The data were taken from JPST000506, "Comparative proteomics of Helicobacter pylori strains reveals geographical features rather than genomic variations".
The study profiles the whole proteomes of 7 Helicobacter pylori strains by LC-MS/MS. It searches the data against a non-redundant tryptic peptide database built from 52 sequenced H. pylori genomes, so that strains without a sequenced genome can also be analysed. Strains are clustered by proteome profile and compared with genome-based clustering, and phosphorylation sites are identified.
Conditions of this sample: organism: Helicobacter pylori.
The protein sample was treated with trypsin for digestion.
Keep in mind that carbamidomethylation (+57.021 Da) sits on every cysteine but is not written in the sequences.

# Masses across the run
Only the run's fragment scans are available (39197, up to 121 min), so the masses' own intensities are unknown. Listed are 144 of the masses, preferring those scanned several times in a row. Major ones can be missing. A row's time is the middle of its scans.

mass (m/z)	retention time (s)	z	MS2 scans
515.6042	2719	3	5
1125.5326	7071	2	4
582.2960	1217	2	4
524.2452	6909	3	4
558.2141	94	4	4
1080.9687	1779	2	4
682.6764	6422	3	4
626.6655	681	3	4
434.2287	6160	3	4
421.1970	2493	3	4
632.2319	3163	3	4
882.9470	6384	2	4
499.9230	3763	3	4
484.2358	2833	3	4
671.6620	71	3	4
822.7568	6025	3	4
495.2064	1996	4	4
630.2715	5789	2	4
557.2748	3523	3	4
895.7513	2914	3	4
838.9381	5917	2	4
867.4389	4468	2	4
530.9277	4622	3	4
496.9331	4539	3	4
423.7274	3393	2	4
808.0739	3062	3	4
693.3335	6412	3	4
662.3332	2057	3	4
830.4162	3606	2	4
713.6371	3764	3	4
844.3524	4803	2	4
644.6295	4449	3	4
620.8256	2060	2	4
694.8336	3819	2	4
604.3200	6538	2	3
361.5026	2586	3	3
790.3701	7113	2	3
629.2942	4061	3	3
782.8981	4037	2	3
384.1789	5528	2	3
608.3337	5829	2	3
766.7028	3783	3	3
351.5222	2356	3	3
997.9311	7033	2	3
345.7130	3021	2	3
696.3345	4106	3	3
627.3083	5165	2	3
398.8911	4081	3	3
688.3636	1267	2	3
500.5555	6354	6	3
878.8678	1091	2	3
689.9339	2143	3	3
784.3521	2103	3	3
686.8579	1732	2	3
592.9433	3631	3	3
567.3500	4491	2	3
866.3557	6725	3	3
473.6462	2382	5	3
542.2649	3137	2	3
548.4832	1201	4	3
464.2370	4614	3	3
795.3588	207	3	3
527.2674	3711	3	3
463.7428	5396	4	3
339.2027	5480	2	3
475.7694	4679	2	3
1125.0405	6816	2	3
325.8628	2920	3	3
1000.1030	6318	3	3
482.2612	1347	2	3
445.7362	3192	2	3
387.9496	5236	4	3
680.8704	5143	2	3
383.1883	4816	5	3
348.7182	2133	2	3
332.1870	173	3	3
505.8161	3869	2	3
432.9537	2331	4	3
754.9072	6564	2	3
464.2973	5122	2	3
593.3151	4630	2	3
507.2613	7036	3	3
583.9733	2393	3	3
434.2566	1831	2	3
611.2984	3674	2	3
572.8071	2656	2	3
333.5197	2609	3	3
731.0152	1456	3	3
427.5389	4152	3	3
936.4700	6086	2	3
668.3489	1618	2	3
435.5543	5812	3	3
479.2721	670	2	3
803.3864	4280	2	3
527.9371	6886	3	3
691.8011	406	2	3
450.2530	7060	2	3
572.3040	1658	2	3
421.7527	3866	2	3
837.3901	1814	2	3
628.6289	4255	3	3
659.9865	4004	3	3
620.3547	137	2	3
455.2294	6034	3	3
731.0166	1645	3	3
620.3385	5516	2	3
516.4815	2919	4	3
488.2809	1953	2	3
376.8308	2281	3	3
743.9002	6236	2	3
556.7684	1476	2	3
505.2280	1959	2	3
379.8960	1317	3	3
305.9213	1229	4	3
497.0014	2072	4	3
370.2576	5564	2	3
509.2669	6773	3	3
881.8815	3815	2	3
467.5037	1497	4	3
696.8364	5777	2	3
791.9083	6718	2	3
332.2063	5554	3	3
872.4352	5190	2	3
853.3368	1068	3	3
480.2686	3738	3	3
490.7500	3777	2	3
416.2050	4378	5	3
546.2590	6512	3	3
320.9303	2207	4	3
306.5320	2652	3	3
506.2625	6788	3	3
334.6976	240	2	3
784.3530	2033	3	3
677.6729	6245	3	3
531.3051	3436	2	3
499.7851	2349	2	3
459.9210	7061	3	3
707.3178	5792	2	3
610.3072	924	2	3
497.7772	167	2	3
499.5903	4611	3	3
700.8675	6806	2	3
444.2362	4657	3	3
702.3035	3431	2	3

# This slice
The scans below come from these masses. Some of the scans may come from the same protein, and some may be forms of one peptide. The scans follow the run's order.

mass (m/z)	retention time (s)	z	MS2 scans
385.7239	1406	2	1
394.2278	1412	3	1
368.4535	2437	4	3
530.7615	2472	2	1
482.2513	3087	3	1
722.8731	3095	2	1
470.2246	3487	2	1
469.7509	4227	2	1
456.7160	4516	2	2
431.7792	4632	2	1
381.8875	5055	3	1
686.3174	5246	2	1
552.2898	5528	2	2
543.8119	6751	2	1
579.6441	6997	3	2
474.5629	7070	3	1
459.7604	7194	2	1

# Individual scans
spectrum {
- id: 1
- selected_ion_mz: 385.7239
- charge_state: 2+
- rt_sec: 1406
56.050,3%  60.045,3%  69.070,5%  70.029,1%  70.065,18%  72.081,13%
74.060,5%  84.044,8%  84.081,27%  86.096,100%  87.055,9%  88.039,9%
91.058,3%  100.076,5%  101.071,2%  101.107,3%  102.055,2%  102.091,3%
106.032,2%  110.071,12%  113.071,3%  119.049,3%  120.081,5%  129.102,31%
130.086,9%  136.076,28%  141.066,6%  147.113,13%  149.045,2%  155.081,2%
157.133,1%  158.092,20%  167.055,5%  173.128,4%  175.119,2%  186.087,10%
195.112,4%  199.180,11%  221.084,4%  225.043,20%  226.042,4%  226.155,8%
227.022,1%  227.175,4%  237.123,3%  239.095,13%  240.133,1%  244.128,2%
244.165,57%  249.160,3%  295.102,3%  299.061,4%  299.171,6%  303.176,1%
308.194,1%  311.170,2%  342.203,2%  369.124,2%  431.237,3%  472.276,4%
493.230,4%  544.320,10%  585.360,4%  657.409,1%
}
Top hit: NALIDPK 90%
Assigned peaks: 86.096 -> immonium L/I, 244.165 -> y2, 129.102 -> y1-H2O, 84.081 -> immonium K-NH3, 158.092 -> a2, 70.065 -> immonium P, 147.113 -> y1, 199.180 -> int. LI-CO, 186.087 -> b2, 88.039 -> immonium D, 87.055 -> a1, 130.086 -> y1-NH3, 226.155 -> y2-H2O, 299.171 -> b3, 472.276 -> y4, 227.175 -> int. LI, 585.360 -> y5, 101.107 -> immonium K, 342.203 -> int. LID

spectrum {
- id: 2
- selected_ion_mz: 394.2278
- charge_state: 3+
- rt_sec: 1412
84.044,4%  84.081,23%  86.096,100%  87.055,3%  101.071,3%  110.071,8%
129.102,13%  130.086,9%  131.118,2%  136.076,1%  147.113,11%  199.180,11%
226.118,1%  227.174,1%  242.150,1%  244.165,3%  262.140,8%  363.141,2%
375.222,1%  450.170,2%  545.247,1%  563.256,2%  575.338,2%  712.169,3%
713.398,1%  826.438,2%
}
Top hit: IIQNHSIIDK 99%
Assigned peaks: 86.096 -> immonium L/I, 84.081 -> immonium K-NH3, 129.102 -> y1-H2O, 199.180 -> a2, 147.113 -> y1, 130.086 -> y1-NH3, 110.071 -> immonium H, 262.140 -> y2, 84.044 -> immonium Q-NH3, 87.055 -> immonium N, 101.071 -> immonium Q, 826.438 -> y7, 575.338 -> y5, 242.150 -> int. IQ, 375.222 -> y3, 227.174 -> b2

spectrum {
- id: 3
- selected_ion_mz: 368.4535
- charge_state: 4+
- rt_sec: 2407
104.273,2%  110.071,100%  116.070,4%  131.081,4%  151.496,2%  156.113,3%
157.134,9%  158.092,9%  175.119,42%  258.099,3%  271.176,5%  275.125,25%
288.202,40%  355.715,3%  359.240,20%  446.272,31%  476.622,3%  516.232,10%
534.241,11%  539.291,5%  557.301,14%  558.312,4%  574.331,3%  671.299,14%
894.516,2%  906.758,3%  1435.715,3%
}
Top hit: HHSATHLLQSALR 99%
Assigned peaks: 110.071 -> immonium H, 175.119 -> y1, 288.202 -> y2, 446.272 -> y4, 275.125 -> b2, 359.240 -> y3, 557.301 -> y5-NH3, 671.299 -> b6, 534.241 -> b5, 516.232 -> b5-H2O, 158.092 -> y1-NH3, 271.176 -> y2-NH3, 574.331 -> y5

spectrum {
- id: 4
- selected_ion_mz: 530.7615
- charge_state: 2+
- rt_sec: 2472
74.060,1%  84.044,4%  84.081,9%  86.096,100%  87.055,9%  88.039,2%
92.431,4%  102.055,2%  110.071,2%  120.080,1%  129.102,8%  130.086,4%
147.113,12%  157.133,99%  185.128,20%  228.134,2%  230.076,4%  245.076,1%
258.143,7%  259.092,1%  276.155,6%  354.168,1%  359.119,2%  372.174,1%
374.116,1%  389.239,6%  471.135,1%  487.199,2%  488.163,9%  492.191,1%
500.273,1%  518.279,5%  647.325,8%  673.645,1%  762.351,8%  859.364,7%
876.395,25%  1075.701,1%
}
Top hit: ALNDEELEK 99%
Assigned peaks: 86.096 -> immonium L/I, 157.133 -> a2, 876.395 -> y7, 185.128 -> b2, 147.113 -> y1, 87.055 -> immonium N, 84.081 -> immonium K-NH3, 488.163 -> int. NDEE, 129.102 -> y1-H2O, 647.325 -> y5, 762.351 -> y6, 859.364 -> y7-NH3, 258.143 -> y2-H2O, 389.239 -> y3, 276.155 -> y2, 518.279 -> y4, 130.086 -> y1-NH3, 84.044 -> immonium E-H2O, 230.076 -> int. ND, 359.119 -> int. NDE, 102.055 -> immonium E, 228.134 -> int. LN, 88.039 -> immonium D, 259.092 -> int. EE, 374.116 -> int. DEE, 500.273 -> y4-H2O, 245.076 -> int. DE, 354.168 -> int. EEL-H2O, 372.174 -> int. EEL

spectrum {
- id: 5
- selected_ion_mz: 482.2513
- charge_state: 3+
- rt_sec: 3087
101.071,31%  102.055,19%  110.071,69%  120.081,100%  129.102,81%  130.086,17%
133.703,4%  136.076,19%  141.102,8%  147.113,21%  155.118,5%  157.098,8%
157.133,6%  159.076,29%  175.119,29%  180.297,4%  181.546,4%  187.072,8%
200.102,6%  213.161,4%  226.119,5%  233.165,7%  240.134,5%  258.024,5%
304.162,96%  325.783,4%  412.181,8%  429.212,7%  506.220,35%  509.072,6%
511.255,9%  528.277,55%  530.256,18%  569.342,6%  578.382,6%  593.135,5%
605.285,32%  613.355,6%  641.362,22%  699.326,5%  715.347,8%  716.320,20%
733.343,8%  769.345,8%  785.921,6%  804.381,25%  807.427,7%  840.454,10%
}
Top hit: KGDQVIAQVSDER 99%
Assigned peaks: 304.162 -> y2, 528.277 -> b5, 506.220 -> y4, 605.285 -> y5, 101.071 -> immonium Q, 175.119 -> y1, 804.381 -> y7, 641.362 -> b6, 716.320 -> y6-NH3, 102.055 -> immonium E, 840.454 -> b8, 511.255 -> b5-NH3, 412.181 -> b4-NH3, 733.343 -> y6, 715.347 -> y6-H2O, 429.212 -> b4, 200.102 -> int. AQ, 213.161 -> int. VI

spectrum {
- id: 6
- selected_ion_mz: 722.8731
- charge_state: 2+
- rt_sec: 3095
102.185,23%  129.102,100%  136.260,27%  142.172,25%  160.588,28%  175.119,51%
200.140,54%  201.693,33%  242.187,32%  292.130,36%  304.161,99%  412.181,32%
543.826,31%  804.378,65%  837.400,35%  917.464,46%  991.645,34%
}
Same neutral mass as scan 5, at another charge and at about the same time. The peaks in common include that scan's y1, y2 and y7.
Top hit: KGDQVIAQVSDER 90%
Assigned peaks: 304.161 -> y2, 804.378 -> y7, 175.119 -> y1, 917.464 -> y8, 412.181 -> b4-NH3

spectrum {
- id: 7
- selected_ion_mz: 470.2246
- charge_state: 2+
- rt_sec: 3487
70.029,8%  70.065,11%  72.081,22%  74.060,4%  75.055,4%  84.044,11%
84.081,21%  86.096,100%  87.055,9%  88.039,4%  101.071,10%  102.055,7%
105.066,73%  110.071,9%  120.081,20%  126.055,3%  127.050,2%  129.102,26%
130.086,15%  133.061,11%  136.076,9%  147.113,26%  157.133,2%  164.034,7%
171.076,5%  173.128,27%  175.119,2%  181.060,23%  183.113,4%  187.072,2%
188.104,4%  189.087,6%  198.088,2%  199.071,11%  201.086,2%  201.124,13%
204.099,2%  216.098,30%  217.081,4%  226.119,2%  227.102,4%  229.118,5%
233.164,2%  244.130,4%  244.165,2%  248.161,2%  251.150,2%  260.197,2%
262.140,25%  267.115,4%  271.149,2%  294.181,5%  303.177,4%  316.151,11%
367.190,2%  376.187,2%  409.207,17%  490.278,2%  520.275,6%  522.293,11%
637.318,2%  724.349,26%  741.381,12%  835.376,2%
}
Top hit: SQSDLFDK 99%
Assigned peaks: 86.096 -> immonium L/I, 216.098 -> b2, 129.102 -> y1-H2O, 724.349 -> y6, 147.113 -> y1, 262.140 -> y2, 84.081 -> immonium K-NH3, 120.081 -> immonium F, 409.207 -> y3, 130.086 -> y1-NH3, 201.124 -> int. DL-CO, 522.293 -> y4, 316.151 -> int. SDL, 199.071 -> b2-NH3, 84.044 -> immonium Q-NH3, 101.071 -> immonium Q, 229.118 -> int. DL, 88.039 -> immonium D, 244.130 -> y2-H2O, 188.104 -> a2, 637.318 -> y5, 835.376 -> y7-NH3, 198.088 -> b2-H2O, 376.187 -> int. DLF

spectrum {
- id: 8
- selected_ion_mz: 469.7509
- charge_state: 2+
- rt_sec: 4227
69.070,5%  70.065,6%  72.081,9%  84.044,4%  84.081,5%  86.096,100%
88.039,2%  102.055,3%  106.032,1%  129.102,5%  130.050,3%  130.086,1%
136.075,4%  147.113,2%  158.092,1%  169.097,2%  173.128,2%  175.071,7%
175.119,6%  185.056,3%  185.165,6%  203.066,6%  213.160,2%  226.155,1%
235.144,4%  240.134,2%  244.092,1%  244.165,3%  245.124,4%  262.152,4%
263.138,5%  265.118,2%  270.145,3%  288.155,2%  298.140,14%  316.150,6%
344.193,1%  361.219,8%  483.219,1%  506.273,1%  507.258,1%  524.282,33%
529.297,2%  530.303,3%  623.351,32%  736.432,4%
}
Top hit: DSIVYVSR 99%
Assigned peaks: 86.096 -> immonium L/I, 524.282 -> y4, 623.351 -> y5, 298.140 -> b3-H2O, 72.081 -> immonium V, 361.219 -> y3, 175.071 -> a2, 175.119 -> y1, 185.165 -> int. IV-CO, 203.066 -> b2, 316.150 -> b3, 263.138 -> int. VY, 245.124 -> y2-NH3, 136.075 -> immonium Y, 736.432 -> y6, 235.144 -> int. VY-CO, 262.152 -> y2, 185.056 -> b2-H2O, 88.039 -> a1, 213.160 -> int. IV, 288.155 -> a3, 158.092 -> y1-NH3, 507.258 -> y4-NH3, 344.193 -> y3-NH3, 506.273 -> y4-H2O

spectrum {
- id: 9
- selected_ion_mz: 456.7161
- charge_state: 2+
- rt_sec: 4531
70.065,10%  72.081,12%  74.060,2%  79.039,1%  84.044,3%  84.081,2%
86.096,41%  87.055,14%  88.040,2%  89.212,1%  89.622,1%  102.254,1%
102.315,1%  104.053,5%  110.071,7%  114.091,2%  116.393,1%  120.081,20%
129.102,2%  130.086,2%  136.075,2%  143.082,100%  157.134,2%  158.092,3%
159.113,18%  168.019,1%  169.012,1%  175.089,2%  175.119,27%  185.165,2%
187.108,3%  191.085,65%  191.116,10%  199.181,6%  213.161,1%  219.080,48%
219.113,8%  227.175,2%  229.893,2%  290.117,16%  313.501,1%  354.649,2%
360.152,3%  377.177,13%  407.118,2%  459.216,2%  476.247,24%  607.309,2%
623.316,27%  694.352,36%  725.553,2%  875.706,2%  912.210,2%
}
Top hit: SMAFVSDR 99%
Assigned peaks: 191.085 -> a2, 219.080 -> b2, 694.352 -> y6, 623.316 -> y5, 175.119 -> y1, 476.247 -> y4, 120.081 -> immonium F, 159.113 -> int. VS-CO, 290.117 -> b3, 377.177 -> y3, 72.081 -> immonium V, 191.116 -> int. AF-CO, 219.113 -> int. AF, 104.053 -> immonium M, 360.152 -> y3-NH3, 158.092 -> y1-NH3, 187.108 -> int. VS, 459.216 -> y4-NH3, 88.040 -> immonium D

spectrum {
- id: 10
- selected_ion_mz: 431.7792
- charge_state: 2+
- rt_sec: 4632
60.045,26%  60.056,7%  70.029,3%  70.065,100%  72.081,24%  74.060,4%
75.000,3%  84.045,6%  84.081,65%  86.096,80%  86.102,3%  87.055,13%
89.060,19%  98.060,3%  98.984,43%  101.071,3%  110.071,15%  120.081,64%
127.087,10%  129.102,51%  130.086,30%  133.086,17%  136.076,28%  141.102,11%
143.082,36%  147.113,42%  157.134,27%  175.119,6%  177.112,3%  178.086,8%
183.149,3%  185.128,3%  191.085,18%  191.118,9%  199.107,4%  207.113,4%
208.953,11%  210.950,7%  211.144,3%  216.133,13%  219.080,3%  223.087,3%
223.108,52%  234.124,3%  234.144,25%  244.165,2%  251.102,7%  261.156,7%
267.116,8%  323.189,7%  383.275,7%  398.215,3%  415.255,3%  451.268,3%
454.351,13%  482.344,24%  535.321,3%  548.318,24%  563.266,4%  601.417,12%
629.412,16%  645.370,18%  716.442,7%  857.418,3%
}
Top hit: none found

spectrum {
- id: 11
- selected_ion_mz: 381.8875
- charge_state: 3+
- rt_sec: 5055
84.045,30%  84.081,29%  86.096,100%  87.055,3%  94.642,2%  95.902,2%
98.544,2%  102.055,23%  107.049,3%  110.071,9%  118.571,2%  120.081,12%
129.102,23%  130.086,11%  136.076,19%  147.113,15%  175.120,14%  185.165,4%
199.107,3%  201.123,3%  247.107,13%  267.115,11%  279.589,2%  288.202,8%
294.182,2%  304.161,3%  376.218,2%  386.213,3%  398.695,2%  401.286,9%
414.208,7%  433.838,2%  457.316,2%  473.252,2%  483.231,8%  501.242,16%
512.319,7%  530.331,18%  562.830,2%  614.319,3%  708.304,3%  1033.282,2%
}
Top hit: RQESLELIR 99%
Assigned peaks: 86.096 -> immonium L/I, 84.045 -> immonium E-H2O, 102.055 -> immonium E, 530.331 -> y4, 501.242 -> b4, 175.120 -> y1, 401.286 -> y3, 483.231 -> b4-H2O, 288.202 -> y2, 414.208 -> b3, 512.319 -> y4-H2O, 386.213 -> a3, 201.123 -> int. SL, 614.319 -> b5

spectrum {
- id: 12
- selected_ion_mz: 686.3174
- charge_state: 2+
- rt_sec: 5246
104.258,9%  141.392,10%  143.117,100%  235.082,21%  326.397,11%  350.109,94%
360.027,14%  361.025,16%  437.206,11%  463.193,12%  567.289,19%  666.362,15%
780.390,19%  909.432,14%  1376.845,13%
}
Top hit: HN(-nh3)DLENVGYTAR 75%
Assigned peaks: 350.109 -> b3, 235.082 -> b2, 567.289 -> y5, 780.390 -> y7, 666.362 -> y6, 909.432 -> y8, 463.193 -> b4

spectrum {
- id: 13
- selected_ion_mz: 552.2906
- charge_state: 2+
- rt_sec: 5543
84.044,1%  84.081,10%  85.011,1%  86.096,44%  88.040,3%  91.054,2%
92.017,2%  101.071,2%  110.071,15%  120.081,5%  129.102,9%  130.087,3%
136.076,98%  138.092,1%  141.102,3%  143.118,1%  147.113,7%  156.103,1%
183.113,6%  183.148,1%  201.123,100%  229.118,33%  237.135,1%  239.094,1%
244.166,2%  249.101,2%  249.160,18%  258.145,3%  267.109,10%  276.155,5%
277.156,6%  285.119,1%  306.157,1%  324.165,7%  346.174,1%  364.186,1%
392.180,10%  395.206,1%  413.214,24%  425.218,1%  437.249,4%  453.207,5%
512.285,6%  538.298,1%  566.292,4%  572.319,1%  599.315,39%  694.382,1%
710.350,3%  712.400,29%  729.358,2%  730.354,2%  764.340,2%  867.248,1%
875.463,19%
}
Top hit: DLYISVHEK 99%
Assigned peaks: 201.123 -> a2, 136.076 -> immonium Y, 86.096 -> immonium L/I, 599.315 -> y5, 229.118 -> b2, 712.400 -> y6, 413.214 -> y3, 875.463 -> y7, 249.160 -> int. LY-CO, 110.071 -> immonium H, 267.109 -> int. HE, 392.180 -> b3, 84.081 -> immonium K-NH3, 129.102 -> y1-H2O, 324.165 -> int. SVH, 147.113 -> y1, 277.156 -> int. LY, 512.285 -> y4, 453.207 -> int. SVHE, 276.155 -> y2, 437.249 -> int. ISVH, 258.145 -> y2-H2O, 88.040 -> a1, 130.087 -> y1-NH3, 249.101 -> int. HE-H2O, 306.157 -> int. SVH-H2O, 395.206 -> y3-H2O, 84.044 -> immonium E-H2O, 237.135 -> int. VH, 694.382 -> y6-H2O, 364.186 -> a3

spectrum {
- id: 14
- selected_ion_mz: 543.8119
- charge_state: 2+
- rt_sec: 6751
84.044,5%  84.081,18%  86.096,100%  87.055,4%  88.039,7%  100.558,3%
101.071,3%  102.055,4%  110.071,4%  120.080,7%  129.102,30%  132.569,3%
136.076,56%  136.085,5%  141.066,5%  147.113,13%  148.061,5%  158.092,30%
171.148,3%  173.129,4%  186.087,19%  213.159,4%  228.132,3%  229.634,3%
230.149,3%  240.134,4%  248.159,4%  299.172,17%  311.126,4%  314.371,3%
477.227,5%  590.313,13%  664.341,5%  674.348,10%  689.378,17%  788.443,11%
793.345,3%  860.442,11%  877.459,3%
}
Top hit: NALVVLNDTK 99%
Assigned peaks: 86.096 -> immonium L/I, 158.092 -> a2, 129.102 -> y1-H2O, 186.087 -> b2, 84.081 -> immonium K-NH3, 299.172 -> b3, 689.378 -> y6, 147.113 -> y1, 590.313 -> y5, 788.443 -> y7, 88.039 -> immonium D, 477.227 -> y4, 213.159 -> int. LV, 87.055 -> a1, 248.159 -> y2, 230.149 -> y2-H2O, 228.132 -> int. LN

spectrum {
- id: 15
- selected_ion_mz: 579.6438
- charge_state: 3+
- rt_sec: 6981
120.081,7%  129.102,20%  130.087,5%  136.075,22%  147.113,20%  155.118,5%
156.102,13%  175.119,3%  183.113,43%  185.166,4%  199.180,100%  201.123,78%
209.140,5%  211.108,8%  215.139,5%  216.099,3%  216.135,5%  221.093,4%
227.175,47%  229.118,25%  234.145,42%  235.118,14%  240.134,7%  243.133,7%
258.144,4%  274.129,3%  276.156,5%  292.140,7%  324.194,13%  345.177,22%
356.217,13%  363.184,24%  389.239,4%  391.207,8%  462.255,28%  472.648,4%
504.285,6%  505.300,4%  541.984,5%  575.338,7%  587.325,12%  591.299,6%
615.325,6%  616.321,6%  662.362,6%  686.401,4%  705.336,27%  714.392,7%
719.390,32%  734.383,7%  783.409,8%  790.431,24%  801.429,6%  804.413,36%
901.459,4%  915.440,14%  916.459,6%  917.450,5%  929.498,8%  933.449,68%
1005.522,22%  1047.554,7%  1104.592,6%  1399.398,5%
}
Top hit: EVLGPHVSQAGSLVESK 99%
Assigned peaks: 201.123 -> a2, 234.145 -> y2, 719.390 -> y7, 462.255 -> y4, 229.118 -> b2, 363.184 -> y3, 790.431 -> y8, 345.177 -> y3-H2O, 1005.522 -> y10, 147.113 -> y1, 129.102 -> y1-H2O, 235.118 -> int. PH, 324.194 -> b3-H2O, 391.207 -> int. GPHV, 211.108 -> b2-H2O, 714.392 -> b7-H2O, 575.338 -> y5, 240.134 -> int. GSL-H2O, 292.140 -> int. GPH, 1104.592 -> y11, 615.325 -> b6-H2O, 801.429 -> b8-H2O, 662.362 -> y6, 216.135 -> y2-H2O, 130.087 -> y1-NH3, 901.459 -> y9-NH3, 258.144 -> int. GSL, 216.099 -> int. SQ

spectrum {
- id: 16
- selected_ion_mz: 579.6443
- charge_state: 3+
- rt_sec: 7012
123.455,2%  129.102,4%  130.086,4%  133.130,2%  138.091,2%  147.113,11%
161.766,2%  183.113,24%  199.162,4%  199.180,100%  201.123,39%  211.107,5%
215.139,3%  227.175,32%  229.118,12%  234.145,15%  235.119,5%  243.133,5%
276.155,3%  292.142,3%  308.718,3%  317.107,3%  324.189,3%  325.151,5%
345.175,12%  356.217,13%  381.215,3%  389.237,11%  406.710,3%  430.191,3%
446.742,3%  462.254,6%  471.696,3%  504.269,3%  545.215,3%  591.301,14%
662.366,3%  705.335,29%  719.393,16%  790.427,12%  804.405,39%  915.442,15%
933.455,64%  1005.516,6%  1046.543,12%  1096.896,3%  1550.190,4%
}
Same precursor as scan 15. Shared peaks include scan 15's b2, y1, y2, y4, y6, y7, y8 and y10.
Top hit: EVLGPHVSQAGSLVESK 99%
Assigned peaks: 201.123 -> a2, 719.393 -> y7, 234.145 -> y2, 229.118 -> b2, 345.175 -> y3-H2O, 790.427 -> y8, 147.113 -> y1, 462.254 -> y4, 1005.516 -> y10, 211.107 -> b2-H2O, 130.086 -> y1-NH3, 129.102 -> y1-H2O, 324.189 -> b3-H2O, 662.366 -> y6, 381.215 -> b4-H2O, 292.142 -> int. GPH

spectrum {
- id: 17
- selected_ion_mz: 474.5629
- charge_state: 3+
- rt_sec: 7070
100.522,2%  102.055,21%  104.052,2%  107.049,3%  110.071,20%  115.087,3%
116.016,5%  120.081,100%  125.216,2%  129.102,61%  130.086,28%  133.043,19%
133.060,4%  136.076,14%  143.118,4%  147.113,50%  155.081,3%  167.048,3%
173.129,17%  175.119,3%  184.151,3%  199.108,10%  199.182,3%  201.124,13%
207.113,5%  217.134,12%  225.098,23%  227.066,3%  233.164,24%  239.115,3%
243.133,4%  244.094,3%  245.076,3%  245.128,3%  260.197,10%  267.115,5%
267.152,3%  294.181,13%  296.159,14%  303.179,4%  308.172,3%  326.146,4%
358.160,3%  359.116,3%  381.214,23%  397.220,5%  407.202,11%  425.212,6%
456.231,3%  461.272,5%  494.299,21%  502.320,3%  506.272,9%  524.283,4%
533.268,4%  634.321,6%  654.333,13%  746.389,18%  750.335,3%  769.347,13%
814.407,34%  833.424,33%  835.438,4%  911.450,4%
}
Top hit: VSHTVEDCLSFK 99%
Assigned peaks: 120.081 -> immonium F, 129.102 -> y1-H2O, 147.113 -> y1, 130.086 -> y1-NH3, 225.098 -> int. SH, 381.214 -> y3, 102.055 -> immonium E, 494.299 -> y4, 110.071 -> immonium H, 133.043 -> immonium C(cam), 173.129 -> int. TV-CO, 294.181 -> y2, 201.124 -> int. TV, 769.347 -> y6, 654.333 -> y5, 407.202 -> b4-H2O, 506.272 -> b5-H2O, 425.212 -> b4, 397.220 -> a4, 524.283 -> b5, 326.146 -> int. SHT, 227.066 -> int. ED-H2O, 750.335 -> b7-H2O, 245.076 -> int. ED, 239.115 -> int. HT

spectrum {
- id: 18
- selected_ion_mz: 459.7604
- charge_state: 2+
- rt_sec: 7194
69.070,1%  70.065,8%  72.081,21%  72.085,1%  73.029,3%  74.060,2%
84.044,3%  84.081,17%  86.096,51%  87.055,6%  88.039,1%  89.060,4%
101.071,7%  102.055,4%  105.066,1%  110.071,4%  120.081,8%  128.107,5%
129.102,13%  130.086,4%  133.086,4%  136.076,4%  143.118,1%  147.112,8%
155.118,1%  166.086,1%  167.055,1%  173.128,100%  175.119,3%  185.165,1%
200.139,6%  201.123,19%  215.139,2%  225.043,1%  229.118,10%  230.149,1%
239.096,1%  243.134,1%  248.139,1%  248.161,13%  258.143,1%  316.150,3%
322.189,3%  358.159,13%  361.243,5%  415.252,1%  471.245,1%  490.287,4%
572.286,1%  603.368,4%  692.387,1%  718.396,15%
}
Top hit: SIDIEITK 99%
Assigned peaks: 173.128 -> a2, 86.096 -> immonium L/I, 201.123 -> b2, 84.081 -> immonium K-NH3, 718.396 -> y6, 129.102 -> y1-H2O, 358.159 -> int. DIE, 248.161 -> y2, 229.118 -> int. ID, 147.112 -> y1, 361.243 -> y3, 130.086 -> y1-NH3, 603.368 -> y5, 102.055 -> immonium E, 490.287 -> y4, 316.150 -> b3, 84.044 -> immonium E-H2O, 215.139 -> int. IT, 74.060 -> immonium T, 471.245 -> int. IDIE, 230.149 -> y2-H2O, 88.039 -> immonium D, 243.134 -> int. IE

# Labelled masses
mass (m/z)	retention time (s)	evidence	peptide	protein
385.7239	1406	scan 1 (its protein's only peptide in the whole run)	NALIDPK	dcd (rests on one peptide)
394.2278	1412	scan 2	IIQNHSIIDK	cagE
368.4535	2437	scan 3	HHSATHLLQSALR	alaS
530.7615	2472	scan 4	ALNDEELEK	alaS
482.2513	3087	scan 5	KGDQVIAQVSDER	alaS
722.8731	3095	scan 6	KGDQVIAQVSDER	alaS
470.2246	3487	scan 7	SQSDLFDK	cagE
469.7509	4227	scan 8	DSIVYVSR	tolB
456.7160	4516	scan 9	SMAFVSDR	tolB
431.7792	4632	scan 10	not assigned	-
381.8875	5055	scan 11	RQESLELIR	C3 of Bos taurus, a contaminant
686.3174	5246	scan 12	HN(-nh3)DLENVGYTAR (uncertain)	alaS, if the peptide is right
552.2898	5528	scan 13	DLYISVHEK	alaS
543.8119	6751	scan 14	NALVVLNDTK	queA
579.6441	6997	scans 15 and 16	EVLGPHVSQAGSLVESK	a variant or close relative of alaS
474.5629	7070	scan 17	VSHTVEDCLSFK	C3 of Bos taurus, a contaminant
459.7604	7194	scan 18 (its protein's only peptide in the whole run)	SIDIEITK	RNA polymerase sigma factor FliA (A0AAE7ANX7) (rests on one peptide)

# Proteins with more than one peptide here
- Scans 2 and 7: 2 peptides of Type IV secretion system protein CagE (cagE, Q48252). These scans cover residues 406-413 and 960-969 of its 983 residues.
- Scans 3, 4, 5, 6, 13, 15 and 16: 5 peptides of Alanine--tRNA ligase (alaS, Q9ZJY5) or of its close relatives. Scan 12 may belong here too.
- Scans 8 and 9: 2 peptides of Tol-Pal system protein TolB (tolB, O25751). These scans cover residues 287-294 and 329-336 of its 417 residues.
- Scans 11 and 17: 2 peptides of Complement C3 (C3, Q2UVX4, Bos taurus), a common contaminant. These scans cover residues 1041-1049 and 1449-1460 of its 1661 residues.